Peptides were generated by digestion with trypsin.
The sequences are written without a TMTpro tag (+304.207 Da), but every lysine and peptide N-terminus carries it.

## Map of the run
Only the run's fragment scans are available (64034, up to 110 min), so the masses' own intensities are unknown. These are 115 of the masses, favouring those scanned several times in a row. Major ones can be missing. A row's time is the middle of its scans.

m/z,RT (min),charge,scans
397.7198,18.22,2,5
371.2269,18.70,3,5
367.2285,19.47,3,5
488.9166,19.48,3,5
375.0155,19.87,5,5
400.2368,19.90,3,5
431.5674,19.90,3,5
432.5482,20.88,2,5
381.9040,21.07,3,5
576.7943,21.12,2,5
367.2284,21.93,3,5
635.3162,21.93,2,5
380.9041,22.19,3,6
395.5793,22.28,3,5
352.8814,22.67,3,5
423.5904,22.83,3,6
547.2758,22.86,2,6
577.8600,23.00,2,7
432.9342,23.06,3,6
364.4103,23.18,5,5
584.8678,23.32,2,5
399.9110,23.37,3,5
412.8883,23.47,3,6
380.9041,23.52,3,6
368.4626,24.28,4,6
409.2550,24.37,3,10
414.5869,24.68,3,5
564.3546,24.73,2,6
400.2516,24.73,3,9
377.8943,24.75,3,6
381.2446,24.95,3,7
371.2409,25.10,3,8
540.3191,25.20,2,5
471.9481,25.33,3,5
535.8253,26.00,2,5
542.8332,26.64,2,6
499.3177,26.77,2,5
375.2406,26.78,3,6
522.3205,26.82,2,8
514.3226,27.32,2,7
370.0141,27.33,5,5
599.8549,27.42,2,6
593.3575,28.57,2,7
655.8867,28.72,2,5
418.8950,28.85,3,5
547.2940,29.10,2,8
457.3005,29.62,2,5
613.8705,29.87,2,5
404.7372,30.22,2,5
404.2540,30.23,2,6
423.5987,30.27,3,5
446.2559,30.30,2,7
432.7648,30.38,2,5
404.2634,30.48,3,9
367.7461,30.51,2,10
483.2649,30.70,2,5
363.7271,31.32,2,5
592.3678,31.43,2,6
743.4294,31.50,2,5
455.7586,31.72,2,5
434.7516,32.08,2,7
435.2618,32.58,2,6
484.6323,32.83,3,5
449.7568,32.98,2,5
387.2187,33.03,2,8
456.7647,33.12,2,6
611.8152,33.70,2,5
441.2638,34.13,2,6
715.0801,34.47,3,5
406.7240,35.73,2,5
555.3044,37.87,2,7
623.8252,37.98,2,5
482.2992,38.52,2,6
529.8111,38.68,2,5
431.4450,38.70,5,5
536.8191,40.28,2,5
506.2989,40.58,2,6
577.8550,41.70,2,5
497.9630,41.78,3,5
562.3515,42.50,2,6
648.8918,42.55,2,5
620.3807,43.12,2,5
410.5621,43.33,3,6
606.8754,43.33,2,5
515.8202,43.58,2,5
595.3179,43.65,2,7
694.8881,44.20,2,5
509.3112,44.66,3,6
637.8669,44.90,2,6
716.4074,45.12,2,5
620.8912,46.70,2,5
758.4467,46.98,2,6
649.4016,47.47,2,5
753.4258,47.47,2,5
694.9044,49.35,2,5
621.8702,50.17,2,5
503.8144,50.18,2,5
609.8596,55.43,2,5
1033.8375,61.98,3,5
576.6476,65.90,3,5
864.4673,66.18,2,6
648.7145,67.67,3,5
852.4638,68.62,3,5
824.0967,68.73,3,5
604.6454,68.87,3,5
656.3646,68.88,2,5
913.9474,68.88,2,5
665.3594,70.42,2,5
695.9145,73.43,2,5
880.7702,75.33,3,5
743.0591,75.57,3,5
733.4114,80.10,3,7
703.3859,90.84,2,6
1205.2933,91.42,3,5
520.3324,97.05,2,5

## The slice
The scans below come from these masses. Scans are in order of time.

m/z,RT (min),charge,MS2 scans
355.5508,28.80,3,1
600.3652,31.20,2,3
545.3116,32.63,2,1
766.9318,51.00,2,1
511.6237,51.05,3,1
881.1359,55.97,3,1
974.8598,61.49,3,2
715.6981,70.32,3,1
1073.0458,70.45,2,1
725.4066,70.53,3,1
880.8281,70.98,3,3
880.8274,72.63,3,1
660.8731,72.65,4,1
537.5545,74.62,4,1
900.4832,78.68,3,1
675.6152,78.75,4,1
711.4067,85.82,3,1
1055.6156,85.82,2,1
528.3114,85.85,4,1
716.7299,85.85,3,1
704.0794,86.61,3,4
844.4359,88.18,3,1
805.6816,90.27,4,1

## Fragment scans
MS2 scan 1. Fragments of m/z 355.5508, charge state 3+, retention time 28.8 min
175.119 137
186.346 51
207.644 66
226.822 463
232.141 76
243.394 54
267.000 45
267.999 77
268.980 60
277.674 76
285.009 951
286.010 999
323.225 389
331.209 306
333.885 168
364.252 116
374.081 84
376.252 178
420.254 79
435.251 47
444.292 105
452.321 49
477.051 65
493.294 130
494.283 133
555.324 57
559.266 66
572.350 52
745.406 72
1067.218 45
Annotated peaks: y1 (175.119) | y2 (232.141) | y3 (331.209) | y4 (444.292) | y5 (572.350) | b2 (493.294) | y5-NH3 (555.324)
Sequences that fit:
1) TSQIVGR	99%

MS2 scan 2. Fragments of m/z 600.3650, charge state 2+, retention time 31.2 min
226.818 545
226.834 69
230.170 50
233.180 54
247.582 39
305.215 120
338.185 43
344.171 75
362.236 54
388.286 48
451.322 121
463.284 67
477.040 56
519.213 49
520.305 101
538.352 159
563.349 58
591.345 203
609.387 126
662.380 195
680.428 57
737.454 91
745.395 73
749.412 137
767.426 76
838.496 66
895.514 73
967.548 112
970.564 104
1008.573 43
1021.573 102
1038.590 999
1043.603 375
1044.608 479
Annotated peaks: y1 (451.322) | y2 (538.352) | y3 (609.387) | y4 (680.428) | y5 (737.454) | y6 (838.496) | b1 (362.236) | b2 (463.284) | b3 (520.305) | b4 (591.345) | b5 (662.380) | b6 (749.412) | a4 (563.349) | tag ion (305.215)
Sequences that fit:
1) GTGAASK	99%

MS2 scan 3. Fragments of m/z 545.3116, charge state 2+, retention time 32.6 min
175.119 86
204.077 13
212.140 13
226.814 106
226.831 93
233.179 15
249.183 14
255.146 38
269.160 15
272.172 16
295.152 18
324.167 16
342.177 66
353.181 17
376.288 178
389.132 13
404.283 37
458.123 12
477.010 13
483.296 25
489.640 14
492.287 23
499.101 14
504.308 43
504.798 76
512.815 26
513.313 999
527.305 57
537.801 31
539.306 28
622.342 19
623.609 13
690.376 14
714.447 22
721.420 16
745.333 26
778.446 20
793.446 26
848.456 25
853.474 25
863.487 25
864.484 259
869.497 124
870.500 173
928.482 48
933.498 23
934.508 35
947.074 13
Annotated peaks: y1 (175.119) | y5 (539.306) | b1 (404.283) | b4 (721.420) | b5 (778.446) | y2-NH3 (295.152) | y6-CH4SO (622.342) | b5-CH4SO (714.447) | a1 (376.288) | parent-CH4SO^2 (513.313)
Sequences that fit:
1) VM[Oxidation]GIGHR	90%

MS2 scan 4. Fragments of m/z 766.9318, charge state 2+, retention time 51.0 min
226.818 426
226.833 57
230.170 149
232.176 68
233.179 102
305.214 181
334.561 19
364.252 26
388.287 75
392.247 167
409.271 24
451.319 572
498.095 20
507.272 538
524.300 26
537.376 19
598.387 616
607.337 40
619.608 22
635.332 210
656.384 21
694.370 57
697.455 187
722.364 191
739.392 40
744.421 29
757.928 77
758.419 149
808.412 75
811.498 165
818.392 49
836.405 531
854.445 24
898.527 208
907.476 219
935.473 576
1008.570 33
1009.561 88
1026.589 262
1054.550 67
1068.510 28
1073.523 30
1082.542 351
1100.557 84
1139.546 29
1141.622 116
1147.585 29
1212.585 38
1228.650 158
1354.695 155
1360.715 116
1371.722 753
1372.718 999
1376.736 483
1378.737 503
Annotated peaks: y1 (451.319) | y2 (598.387) | y3 (697.455) | y4 (811.498) | y5 (898.527) | y6 (1026.589) | y7 (1141.622) | b1 (392.247) | b2 (507.272) | b3 (635.332) | b4 (722.364) | b5 (836.405) | b6 (935.473) | b7 (1082.542) | y6-H2O (1008.570) | y6-NH3 (1009.561) | b5-H2O (818.392) | a1 (364.252) | a3 (607.337) | a4 (694.370) | a5 (808.412) | a6 (907.476) | a7 (1054.550) | parent-H2O^2 (757.928) | parent-NH3^2 (758.419) | tag ion (305.214)
Sequences that fit:
1) SDQSNVFK	99%

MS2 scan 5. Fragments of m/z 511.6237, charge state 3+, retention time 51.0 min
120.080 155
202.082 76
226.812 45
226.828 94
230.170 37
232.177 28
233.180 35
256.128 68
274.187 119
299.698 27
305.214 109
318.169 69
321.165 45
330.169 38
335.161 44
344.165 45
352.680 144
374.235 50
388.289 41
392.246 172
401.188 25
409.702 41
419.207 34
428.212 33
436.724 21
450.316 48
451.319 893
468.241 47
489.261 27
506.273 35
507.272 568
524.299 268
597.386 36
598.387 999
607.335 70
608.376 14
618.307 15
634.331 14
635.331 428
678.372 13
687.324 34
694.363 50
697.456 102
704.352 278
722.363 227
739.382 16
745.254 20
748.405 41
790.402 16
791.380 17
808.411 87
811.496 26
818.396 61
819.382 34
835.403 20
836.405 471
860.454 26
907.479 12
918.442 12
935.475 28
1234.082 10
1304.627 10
The same neutral mass as scan 4, at another charge and at about the same time. The peaks in common include scan 4's b3, b4, b5, b6, y1, y2, y3 and y4.
Annotated peaks: y1 (451.319) | y2 (598.387) | y2^2 (299.698) | y3 (697.456) | y4 (811.496) | b1 (392.246) | b2 (507.272) | b3 (635.331) | b4 (722.363) | b5 (836.405) | b6 (935.475) | b2-H2O (489.261) | b3-NH3 (618.307) | b4-H2O (704.352) | b5-H2O (818.396) | b5-NH3 (819.382) | b6-NH3 (918.442) | a3 (607.335) | a4 (694.363) | a5 (808.411) | a6 (907.479) | internal SN (202.082) | Imm-F (120.080) | tag ion (305.214)
Sequences that fit:
1) SDQSNVFK	99%

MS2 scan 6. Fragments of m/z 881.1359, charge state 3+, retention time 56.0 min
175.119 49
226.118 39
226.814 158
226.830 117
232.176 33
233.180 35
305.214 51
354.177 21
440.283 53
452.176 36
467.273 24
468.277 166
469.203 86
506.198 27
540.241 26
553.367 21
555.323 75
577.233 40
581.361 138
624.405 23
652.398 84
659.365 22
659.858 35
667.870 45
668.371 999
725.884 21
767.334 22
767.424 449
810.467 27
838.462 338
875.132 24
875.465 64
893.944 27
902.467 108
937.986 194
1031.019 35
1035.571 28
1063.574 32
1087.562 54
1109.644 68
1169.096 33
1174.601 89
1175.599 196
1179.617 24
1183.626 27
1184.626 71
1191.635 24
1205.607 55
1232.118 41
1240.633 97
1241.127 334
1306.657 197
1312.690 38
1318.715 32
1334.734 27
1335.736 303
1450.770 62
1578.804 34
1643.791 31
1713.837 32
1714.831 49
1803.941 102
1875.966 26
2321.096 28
Annotated peaks: y1 (175.119) | y7 (1109.644) | y7^2 (555.323) | y9 (1335.736) | y9^2 (668.371) | y10 (1450.770) | y10^2 (725.884) | y13 (1803.941) | y13^2 (902.467) | y14^2 (937.986) | y16^2 (1031.019) | y17^2 (1087.562) | b1 (468.277) | b2 (581.361) | b3 (652.398) | b4 (767.424) | b5 (838.462) | b7 (1063.574) | b8 (1191.635) | b9 (1306.657) | y9-NH3 (1318.715) | y9-H2O^2 (659.365) | y9-NH3^2 (659.858) | b8-NH3 (1174.601) | b16-H2O^2 (1175.599) | a1 (440.283) | a2 (553.367) | a3 (624.405) | a5 (810.467) | a7 (1035.571) | parent-H2O^3 (875.132) | parent-NH3^3 (875.465) | internal PQ (226.118) | internal PQQ (354.177) | internal PQQD (469.203) | tag ion (305.214)
Sequences that fit:
1) YLADAPQQDPEGNKTMVR	99%

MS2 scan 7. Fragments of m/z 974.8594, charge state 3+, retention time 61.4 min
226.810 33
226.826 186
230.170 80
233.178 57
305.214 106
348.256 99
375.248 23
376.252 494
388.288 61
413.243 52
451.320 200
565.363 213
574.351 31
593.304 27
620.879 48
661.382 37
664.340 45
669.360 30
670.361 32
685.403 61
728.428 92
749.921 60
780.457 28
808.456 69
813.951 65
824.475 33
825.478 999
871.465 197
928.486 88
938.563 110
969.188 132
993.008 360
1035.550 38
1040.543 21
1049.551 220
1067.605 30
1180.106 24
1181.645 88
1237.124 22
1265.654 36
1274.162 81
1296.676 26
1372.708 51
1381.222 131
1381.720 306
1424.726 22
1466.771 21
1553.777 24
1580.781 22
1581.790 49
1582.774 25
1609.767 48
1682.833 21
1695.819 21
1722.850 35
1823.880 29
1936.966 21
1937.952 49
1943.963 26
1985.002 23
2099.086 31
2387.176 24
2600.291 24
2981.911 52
Annotated peaks: y1 (451.320) | y2 (565.363) | y3 (728.428) | y4 (825.478) | y4^2 (413.243) | y5 (938.563) | y6 (1067.605) | y7 (1181.645) | y8 (1296.676) | y9 (1424.726) | y10 (1553.777) | y16^2 (1274.162) | b1 (376.252) | b3 (574.351) | b4 (661.382) | b5 (808.456) | b6^2 (620.879) | b7^2 (685.403) | b8^2 (749.921) | b9^2 (813.951) | b10^2 (871.465) | b11^2 (928.486) | b12 (1985.002) | b12^2 (993.008) | b13^2 (1049.551) | y16-NH3^2 (1265.654) | b13-H2O^2 (1040.543) | a1 (348.256) | a5 (780.457) | parent-NH3^3 (969.188) | tag ion (305.214)
Sequences that fit:
1) APTSFKEEQDNELPYNK	99%

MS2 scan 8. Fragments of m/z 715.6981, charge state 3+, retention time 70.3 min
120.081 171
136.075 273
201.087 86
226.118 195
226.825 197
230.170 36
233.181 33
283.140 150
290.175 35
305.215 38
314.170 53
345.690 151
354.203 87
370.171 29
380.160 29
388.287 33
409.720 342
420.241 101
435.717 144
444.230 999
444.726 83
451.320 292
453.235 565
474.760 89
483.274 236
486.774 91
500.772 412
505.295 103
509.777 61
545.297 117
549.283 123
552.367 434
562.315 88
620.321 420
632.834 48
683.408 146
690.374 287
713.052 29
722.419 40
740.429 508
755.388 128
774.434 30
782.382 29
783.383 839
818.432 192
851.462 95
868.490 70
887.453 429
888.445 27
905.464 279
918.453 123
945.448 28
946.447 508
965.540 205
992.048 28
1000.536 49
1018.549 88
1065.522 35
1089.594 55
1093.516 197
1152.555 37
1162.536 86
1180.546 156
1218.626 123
Annotated peaks: y1 (451.320) | y2 (552.367) | y3 (683.408) | y4 (740.429) | y5 (868.490) | y6 (965.540) | y6^2 (483.274) | b1 (420.241) | b2 (549.283) | b3 (620.321) | b4 (783.383) | b5 (946.447) | b6 (1093.516) | b7 (1180.546) | y4-H2O (722.419) | y5-NH3 (851.462) | y6-NH3^2 (474.760) | b7-H2O (1162.536) | a4 (755.388) | a5 (918.453) | a6 (1065.522) | a7 (1152.555) | internal EA (201.087) | internal PQ (226.118) | internal PQG (283.140) | internal SPQG (370.171) | Imm-F (120.081) | Imm-Y (136.075) | tag ion (305.215)
Sequences that fit:
1) DEAYYFSPQGMTK	99%

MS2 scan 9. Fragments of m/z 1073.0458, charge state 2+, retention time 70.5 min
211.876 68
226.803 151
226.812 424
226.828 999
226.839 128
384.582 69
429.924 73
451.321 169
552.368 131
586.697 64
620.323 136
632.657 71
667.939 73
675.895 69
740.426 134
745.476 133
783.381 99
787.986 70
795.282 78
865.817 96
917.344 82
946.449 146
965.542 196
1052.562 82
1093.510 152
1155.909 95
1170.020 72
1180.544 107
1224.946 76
The same neutral mass as scan 8, in a different charge state and at about the same time. Recurring here: that scan's b4, b5, b6, b7, y1, y2, y4 and y6.
Annotated peaks: y1 (451.321) | y2 (552.368) | y4 (740.426) | y6 (965.542) | y7 (1052.562) | b3 (620.323) | b4 (783.381) | b5 (946.449) | b6 (1093.510) | b7 (1180.544)
Sequences that fit:
1) DEAYYFSPQGMTK	99%

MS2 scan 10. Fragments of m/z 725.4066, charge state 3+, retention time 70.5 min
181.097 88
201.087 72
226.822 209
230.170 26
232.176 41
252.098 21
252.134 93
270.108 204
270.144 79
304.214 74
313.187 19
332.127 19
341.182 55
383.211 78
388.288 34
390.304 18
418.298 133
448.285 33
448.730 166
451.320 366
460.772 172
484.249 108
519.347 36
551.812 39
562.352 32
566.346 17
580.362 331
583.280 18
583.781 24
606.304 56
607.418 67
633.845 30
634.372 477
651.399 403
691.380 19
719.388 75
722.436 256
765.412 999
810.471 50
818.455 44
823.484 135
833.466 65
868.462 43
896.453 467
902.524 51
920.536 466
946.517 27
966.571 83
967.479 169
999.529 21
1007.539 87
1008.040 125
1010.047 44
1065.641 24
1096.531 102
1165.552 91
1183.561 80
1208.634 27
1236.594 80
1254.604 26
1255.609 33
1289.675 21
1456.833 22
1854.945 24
Annotated peaks: y2 (607.418) | y2^2 (304.214) | y3 (722.436) | y5 (966.571) | y6 (1065.641) | b3 (606.304) | b4 (719.388) | b5 (818.455) | b6 (946.517) | b8 (1208.634)
Sequences that fit:
1) DGEIVQYVPFDKR	90%
Apparently also in the isolation window: ITDMMAESAPTAAEK (3+), giving y1 (451.320) | b2 (519.347) | y2 (580.362) | b3 (634.372) | y3 (651.399) | b4 (765.412) | y5 (823.484) | b5 (896.453) | y6 (920.536) | b7 (1096.531) | b8 (1183.561) | b9 (1254.604)

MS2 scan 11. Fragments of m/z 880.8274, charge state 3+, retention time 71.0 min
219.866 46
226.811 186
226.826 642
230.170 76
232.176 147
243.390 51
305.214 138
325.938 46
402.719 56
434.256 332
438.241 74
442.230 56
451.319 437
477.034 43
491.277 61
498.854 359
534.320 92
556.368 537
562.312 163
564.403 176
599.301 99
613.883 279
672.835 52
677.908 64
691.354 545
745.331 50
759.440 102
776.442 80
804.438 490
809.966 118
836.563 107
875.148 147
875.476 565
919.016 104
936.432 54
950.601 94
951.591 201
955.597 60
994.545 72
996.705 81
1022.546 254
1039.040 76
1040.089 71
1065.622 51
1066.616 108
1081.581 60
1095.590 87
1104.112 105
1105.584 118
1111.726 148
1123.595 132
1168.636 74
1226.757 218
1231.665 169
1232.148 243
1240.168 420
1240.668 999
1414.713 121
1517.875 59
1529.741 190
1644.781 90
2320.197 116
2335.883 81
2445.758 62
Annotated peaks: y1 (451.319) | y2 (564.403) | y3 (996.705) | y3^2 (498.854) | y4 (1111.726) | y4^2 (556.368) | y5 (1226.757) | y5^2 (613.883) | y6^2 (677.908) | y7 (1517.875) | y7^2 (759.440) | y8^2 (809.966) | y10^2 (919.016) | y12^2 (1040.089) | y14^2 (1104.112) | b1 (434.256) | b2 (491.277) | b3 (562.312) | b4 (691.354) | b5 (804.438) | b6 (875.476) | b7 (1022.546) | b8 (1123.595) | b10 (1414.713) | b11 (1529.741) | b12 (1644.781) | b13^2 (1039.040) | b14^2 (1095.590) | b8-H2O (1105.584) | a3 (534.320) | a5 (776.442) | a7 (994.545) | parent-NH3^3 (875.148) | tag ion (305.214)
Sequences that fit:
1) EGAELAFTYQN[Deamidated]DKLK	99%

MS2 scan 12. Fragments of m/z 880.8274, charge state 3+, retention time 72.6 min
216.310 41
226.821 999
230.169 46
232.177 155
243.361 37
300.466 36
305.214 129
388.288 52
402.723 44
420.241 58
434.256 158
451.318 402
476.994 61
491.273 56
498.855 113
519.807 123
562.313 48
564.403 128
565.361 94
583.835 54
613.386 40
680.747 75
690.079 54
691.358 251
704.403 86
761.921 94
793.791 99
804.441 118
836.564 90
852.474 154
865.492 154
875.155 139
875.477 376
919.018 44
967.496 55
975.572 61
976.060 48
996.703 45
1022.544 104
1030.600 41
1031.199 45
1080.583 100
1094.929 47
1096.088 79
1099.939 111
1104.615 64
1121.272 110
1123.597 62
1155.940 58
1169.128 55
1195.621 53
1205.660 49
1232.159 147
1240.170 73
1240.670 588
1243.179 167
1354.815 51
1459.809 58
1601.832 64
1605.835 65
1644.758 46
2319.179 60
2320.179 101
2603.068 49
The same precursor as scan 11, but 2 min later. A modification may sit on another residue here, which would move the fragments between the two sites. The peaks in common include scan 11's b7, b8, b12, y1, y2, y3, y3^2 and y10^2.
Annotated peaks: y1 (451.318) | y2 (564.403) | y3 (996.703) | y3^2 (498.855) | y5^2 (613.386) | y6 (1354.815) | y10^2 (919.018) | b1 (434.256) | b2 (491.273) | b3 (562.313) | b4 (691.358) | b5 (804.441) | b6 (875.477) | b7 (1022.544) | b8 (1123.597) | b12 (1644.758) | parent-NH3^3 (875.155) | tag ion (305.214)
Sequences that fit:
1) EGAELAFTYQ[Deamidated]NDKLK	85%
2) EGAELAFTYQN[Deamidated]DKLK	15%
Localization is not certain.

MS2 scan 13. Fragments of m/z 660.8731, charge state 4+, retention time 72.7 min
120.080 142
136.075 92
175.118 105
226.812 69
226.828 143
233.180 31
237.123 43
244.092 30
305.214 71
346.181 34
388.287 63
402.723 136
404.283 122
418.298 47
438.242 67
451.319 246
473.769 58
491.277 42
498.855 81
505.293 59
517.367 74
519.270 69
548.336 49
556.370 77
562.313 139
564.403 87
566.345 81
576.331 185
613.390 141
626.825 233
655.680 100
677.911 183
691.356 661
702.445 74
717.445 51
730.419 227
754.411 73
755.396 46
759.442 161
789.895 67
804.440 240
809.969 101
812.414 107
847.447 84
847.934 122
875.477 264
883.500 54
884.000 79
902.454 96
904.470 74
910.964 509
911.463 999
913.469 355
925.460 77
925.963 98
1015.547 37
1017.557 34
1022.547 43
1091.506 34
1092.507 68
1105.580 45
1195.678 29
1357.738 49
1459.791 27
Same neutral mass as scan 11, at another charge, but 2 min later. A modification may sit on another residue here, which would move the fragments between the two sites. Recurring here: scan 11's b7, y1, y2, y3^2, y4^2, y6^2, y7^2 and y8^2.
Annotated peaks: y1 (451.319) | y2 (564.403) | y3^2 (498.855) | y4^2 (556.370) | y5^2 (613.390) | y6^2 (677.911) | y7^2 (759.442) | y8^2 (809.969) | y9^2 (883.500) | b2 (491.277) | b3 (562.313) | b4 (691.356) | b5 (804.440) | b6 (875.477) | b7 (1022.547) | b8-H2O (1105.580) | Imm-F (120.080) | Imm-Y (136.075) | tag ion (305.214) | y9^2 M+1 (884.000)
Sequences that fit:
1) EGAELAFTYQ[Deamidated]NDKLK	90%
2) EGAELAFTYQN[Deamidated]DKLK	5%
Localization is not certain.

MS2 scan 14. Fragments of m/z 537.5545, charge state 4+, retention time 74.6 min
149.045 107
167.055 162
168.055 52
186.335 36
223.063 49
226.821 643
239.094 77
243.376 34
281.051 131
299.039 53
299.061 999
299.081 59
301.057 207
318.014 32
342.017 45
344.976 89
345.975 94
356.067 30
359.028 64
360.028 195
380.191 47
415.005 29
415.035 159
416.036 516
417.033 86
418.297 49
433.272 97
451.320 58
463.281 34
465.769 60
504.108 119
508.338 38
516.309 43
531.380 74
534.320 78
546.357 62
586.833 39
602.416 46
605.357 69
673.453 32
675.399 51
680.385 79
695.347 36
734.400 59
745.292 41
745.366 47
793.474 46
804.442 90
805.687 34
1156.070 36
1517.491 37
Annotated peaks: y1 (451.320) | y2 (508.338) | y4 (680.385) | y5 (793.474) | y6^2 (465.769) | y8^2 (586.833) | b2 (433.272) | b3 (534.320) | b4 (605.357) | b5 (734.400) | b3-H2O (516.309)
Sequences that fit:
1) GATAEQLLEHLGN[Deamidated]GK	85%

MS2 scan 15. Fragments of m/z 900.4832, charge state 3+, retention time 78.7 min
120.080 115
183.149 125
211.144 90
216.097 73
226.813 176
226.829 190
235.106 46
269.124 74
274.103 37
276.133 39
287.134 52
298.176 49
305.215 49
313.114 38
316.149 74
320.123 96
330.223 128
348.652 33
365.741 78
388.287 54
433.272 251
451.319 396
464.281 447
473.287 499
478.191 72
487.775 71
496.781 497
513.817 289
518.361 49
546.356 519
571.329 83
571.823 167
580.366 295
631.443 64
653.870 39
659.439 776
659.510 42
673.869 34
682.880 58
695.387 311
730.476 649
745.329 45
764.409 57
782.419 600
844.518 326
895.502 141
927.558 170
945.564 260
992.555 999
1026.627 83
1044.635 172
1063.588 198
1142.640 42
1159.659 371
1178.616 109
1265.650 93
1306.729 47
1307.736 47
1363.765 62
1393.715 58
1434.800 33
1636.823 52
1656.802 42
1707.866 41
Annotated peaks: y1 (451.319) | y2 (580.366) | y3 (695.387) | y4 (782.419) | y5 (895.502) | y6 (992.555) | y6^2 (496.781) | y7 (1063.588) | y8 (1178.616) | y9 (1265.650) | y11 (1393.715) | b1 (433.272) | b2 (546.356) | b3 (659.439) | b4 (730.476) | b5 (844.518) | b6 (945.564) | b7 (1044.635) | b8 (1159.659) | b9 (1306.729) | y4-H2O (764.409) | y6-H2O^2 (487.775) | b6-H2O (927.558) | b7-H2O (1026.627) | b8-NH3 (1142.640) | a2 (518.361) | a3 (631.443) | internal PL-CO (183.149) | internal PL (211.144) | internal NT (216.097) | internal ANT-H2O (269.124) | internal ASD (274.103) | internal FGA (276.133) | internal ANT (287.134) | internal PLS (298.176) | internal TVD (316.149) | internal DFG (320.123) | Imm-F (120.080) | tag ion (305.215) | b9 M+1 (1307.736)
Sequences that fit:
1) QIIANTVDFGASDAPLSDEK	99%

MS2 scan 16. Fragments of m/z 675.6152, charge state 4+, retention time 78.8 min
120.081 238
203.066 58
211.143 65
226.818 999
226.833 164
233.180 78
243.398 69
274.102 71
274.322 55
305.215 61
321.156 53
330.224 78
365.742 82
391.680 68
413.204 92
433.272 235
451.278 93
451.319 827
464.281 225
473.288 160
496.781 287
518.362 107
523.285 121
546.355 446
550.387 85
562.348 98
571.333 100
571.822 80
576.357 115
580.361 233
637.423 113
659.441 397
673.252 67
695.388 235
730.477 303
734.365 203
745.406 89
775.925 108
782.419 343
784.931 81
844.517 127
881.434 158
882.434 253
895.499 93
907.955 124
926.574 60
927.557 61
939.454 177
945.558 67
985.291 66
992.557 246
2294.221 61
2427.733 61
The same neutral mass as scan 15, in a different charge state and at about the same time. Shared peaks include scan 15's b6, y1, y2, y3, y4, y5, y6 and y6^2.
Annotated peaks: y1 (451.319) | y2 (580.361) | y3 (695.388) | y4 (782.419) | y5 (895.499) | y6 (992.557) | y6^2 (496.781) | b1 (433.272) | b2 (546.355) | b3 (659.441) | b4 (730.477) | b5 (844.517) | b6 (945.558) | y2-H2O (562.348) | b6-H2O (927.557) | a2 (518.362) | internal SD (203.066) | internal PL (211.143) | internal ASD (274.102) | internal PLSD (413.204) | Imm-F (120.081) | tag ion (305.215)
Sequences that fit:
1) QIIANTVDFGASDAPLSDEK	99%

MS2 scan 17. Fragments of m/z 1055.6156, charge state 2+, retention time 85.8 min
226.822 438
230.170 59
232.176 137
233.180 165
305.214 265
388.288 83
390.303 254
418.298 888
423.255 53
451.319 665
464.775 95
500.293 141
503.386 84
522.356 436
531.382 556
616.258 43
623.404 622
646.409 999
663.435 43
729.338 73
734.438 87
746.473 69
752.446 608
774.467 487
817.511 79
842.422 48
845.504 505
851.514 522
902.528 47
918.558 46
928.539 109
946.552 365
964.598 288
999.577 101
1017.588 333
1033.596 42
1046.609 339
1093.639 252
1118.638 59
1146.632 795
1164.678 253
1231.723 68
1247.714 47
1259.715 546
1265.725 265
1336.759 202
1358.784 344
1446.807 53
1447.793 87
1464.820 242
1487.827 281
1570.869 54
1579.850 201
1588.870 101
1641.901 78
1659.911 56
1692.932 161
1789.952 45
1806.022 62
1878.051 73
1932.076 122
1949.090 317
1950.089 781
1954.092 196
Annotated peaks: y1 (451.319) | y2 (522.356) | y3 (623.404) | y4 (752.446) | y5 (851.514) | y6 (964.598) | y7 (1093.639) | y8 (1164.678) | y9 (1265.725) | y10 (1336.759) | y11 (1464.820) | y12 (1579.850) | y13 (1692.932) | b1 (418.298) | b2 (531.382) | b3 (646.409) | b4 (774.467) | b5 (845.504) | b6 (946.552) | b7 (1017.588) | b8 (1146.632) | b9 (1259.715) | b10 (1358.784) | b11 (1487.827) | b12 (1588.870) | b13 (1659.911) | y4-H2O (734.438) | y9-H2O (1247.714) | y11-H2O (1446.807) | y11-NH3 (1447.793) | b6-H2O (928.539) | b7-H2O (999.577) | b12-H2O (1570.869) | b13-H2O (1641.901) | a1 (390.303) | a2 (503.386) | a4 (746.473) | a5 (817.511) | a6 (918.558) | a8 (1118.638) | a9 (1231.723) | parent-H2O^2 (1046.609) | tag ion (305.214)
Sequences that fit:
1) LIDQATAEIVETAK	99%

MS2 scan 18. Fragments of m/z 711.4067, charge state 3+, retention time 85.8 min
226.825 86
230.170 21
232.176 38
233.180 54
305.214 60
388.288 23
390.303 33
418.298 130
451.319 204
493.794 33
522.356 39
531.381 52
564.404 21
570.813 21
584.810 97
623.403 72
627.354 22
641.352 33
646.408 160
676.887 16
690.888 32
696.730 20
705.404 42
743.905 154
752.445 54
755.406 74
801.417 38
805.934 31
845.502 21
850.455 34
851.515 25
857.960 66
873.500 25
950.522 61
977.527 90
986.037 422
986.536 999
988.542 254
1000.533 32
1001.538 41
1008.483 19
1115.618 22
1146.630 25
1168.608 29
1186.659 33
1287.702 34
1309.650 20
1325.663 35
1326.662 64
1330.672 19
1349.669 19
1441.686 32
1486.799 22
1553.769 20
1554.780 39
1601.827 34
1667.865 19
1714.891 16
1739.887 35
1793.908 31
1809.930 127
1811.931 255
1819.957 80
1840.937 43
Compared with scan 17, this peptide measures about 21.98 Da heavier. Recurring here: scan 17's b2, b3, b5, y1, y2, y3, y4 and y5. Shifted by that mass: scan 17's b8 to 1168.608, y7 to 1115.618, y8 to 1186.659, y9 to 1287.702, y11 to 1486.799.
Annotated peaks: y1 (451.319) | y2 (522.356) | y3 (623.403) | y4 (752.445) | y5 (851.515) | y7 (1115.618) | y8 (1186.659) | y9 (1287.702) | y11 (1486.799) | y11^2 (743.905) | y12 (1601.827) | y12^2 (801.417) | y13^2 (857.960) | b1 (418.298) | b2 (531.381) | b3 (646.408) | b5 (845.502) | b8 (1168.608) | a1 (390.303) | parent-H2O^3 (705.404) | tag ion (305.214)
Sequences that fit:
1) LIDQATAEIVETAK + a sodium ion in place of a proton (+21.982 Da) (site open)	90%

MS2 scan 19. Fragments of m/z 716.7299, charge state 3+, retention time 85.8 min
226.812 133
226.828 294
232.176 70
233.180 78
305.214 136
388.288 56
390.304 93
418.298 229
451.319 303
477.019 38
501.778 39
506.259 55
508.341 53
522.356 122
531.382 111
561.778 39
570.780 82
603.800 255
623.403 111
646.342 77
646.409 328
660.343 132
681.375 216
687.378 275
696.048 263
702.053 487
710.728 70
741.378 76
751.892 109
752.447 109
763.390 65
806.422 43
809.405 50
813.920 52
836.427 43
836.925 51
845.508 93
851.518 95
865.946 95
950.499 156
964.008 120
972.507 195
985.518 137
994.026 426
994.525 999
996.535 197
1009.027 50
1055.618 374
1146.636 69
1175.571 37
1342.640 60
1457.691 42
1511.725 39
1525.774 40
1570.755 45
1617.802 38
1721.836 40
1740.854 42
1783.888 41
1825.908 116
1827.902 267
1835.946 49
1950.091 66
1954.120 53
Annotated peaks: no assignments
Sequences that fit: unidentified

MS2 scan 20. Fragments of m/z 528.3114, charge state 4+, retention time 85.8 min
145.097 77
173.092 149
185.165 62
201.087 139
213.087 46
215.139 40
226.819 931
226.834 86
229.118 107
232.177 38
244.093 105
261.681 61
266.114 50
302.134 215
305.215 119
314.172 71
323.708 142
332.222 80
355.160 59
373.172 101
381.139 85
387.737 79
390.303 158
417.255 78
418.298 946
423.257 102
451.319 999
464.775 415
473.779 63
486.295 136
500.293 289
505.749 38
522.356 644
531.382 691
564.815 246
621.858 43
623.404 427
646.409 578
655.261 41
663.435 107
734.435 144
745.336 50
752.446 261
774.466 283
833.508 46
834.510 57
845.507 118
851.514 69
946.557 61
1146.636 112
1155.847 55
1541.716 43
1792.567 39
The same neutral mass as scan 17, at another charge and at about the same time. The peaks in common include that scan's b5, b6, b8, y1, y2, y3, y4 and y5.
Annotated peaks: y1 (451.319) | y2 (522.356) | y2^2 (261.681) | y3 (623.404) | y4 (752.446) | y5 (851.514) | b1 (418.298) | b2 (531.382) | b3 (646.409) | b4 (774.466) | b5 (845.507) | b6 (946.557) | b8 (1146.636) | y4-H2O (734.435) | y5-H2O (833.508) | y5-H2O^2 (417.255) | a1 (390.303) | internal AT-CO (145.097) | internal AT (173.092) | internal AE (201.087) | internal ID (229.118) | internal DQ (244.093) | internal TAE (302.134) | internal AEI (314.172) | internal ATAE (373.172) | tag ion (305.215)
Sequences that fit:
1) LIDQATAEIVETAK	99%

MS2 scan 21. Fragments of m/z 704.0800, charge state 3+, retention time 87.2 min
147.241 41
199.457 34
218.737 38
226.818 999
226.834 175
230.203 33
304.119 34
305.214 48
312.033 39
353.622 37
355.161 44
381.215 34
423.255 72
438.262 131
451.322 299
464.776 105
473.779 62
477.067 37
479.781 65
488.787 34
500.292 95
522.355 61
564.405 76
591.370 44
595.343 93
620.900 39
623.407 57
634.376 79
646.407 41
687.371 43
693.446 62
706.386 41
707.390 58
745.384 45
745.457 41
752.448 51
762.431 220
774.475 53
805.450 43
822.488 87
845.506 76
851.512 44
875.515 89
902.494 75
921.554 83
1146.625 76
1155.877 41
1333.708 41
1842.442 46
The same neutral mass as scan 17, at another charge. Recurring here: scan 17's b4, b5, b8, y1, y2, y3, y4 and y5.
Annotated peaks: y1 (451.322) | y2 (522.355) | y3 (623.407) | y4 (752.448) | y5 (851.512) | b3 (646.407) | b4 (774.475) | b5 (845.506) | b8 (1146.625) | tag ion (305.214)
Sequences that fit:
1) LIDQATAEIVETAK	99%

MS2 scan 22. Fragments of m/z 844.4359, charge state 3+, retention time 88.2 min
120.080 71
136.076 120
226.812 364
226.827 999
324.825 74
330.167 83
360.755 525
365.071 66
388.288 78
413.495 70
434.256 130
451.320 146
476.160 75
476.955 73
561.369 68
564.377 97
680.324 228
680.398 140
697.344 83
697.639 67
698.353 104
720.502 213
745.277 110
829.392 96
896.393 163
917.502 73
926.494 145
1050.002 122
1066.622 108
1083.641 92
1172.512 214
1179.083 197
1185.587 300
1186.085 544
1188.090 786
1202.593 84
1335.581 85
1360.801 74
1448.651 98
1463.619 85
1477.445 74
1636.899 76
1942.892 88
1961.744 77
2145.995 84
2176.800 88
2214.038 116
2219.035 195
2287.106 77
Annotated peaks: y1 (451.320) | y3 (720.502) | y3^2 (360.755) | y6 (1083.641) | y8^2 (680.398) | y12^2 (926.494) | b1 (434.256) | b3 (680.324) | b5 (896.393) | b7 (1172.512) | b8 (1335.581) | b9 (1448.651) | y6-NH3 (1066.622) | internal TDL (330.167) | Imm-F (120.080) | Imm-Y (136.076)
Sequences that fit:
1) EMDSEFEYLFTDLRK	99%

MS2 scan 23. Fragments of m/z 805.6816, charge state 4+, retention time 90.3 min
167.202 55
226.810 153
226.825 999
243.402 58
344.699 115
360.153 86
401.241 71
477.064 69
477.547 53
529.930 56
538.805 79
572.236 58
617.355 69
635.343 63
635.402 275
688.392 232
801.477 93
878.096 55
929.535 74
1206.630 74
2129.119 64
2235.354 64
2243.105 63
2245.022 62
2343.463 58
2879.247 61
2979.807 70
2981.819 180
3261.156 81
Annotated peaks: y3 (635.402) | y8 (1206.630) | b4 (617.355) | b5 (688.392) | b6 (801.477) | b7 (929.535) | internal DPF (360.153) | internal PDPFD (572.236)
Sequences that fit:
1) SPAGAIQFEAVDAPEIIPDPFDPSK	90%

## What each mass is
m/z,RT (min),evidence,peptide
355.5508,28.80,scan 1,TSQIVGR
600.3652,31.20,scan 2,GTGAASK
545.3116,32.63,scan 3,VM[Oxidation]GIGHR
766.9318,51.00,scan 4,SDQSNVFK
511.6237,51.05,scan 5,SDQSNVFK
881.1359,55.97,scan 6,YLADAPQQDPEGNKTMVR
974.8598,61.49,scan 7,APTSFKEEQDNELPYNK
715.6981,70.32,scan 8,DEAYYFSPQGMTK
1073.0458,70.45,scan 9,DEAYYFSPQGMTK
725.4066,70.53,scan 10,DGEIVQYVPFDKR
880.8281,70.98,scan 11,EGAELAFTYQN[Deamidated]DKLK
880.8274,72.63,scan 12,EGAELAFTYQ[Deamidated]NDKLK (site uncertain)
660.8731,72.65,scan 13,EGAELAFTYQ[Deamidated]NDKLK (site uncertain)
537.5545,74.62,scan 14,GATAEQLLEHLGN[Deamidated]GK
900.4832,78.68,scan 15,QIIANTVDFGASDAPLSDEK
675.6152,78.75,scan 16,QIIANTVDFGASDAPLSDEK
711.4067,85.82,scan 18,"LIDQATAEIVETAK, carrying a sodium ion in place of a proton (+21.982 Da) at an undetermined site"
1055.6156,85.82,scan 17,LIDQATAEIVETAK
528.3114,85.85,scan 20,LIDQATAEIVETAK
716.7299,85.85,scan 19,unassigned
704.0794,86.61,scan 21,LIDQATAEIVETAK
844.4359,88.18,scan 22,EMDSEFEYLFTDLRK
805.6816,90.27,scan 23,SPAGAIQFEAVDAPEIIPDPFDPSK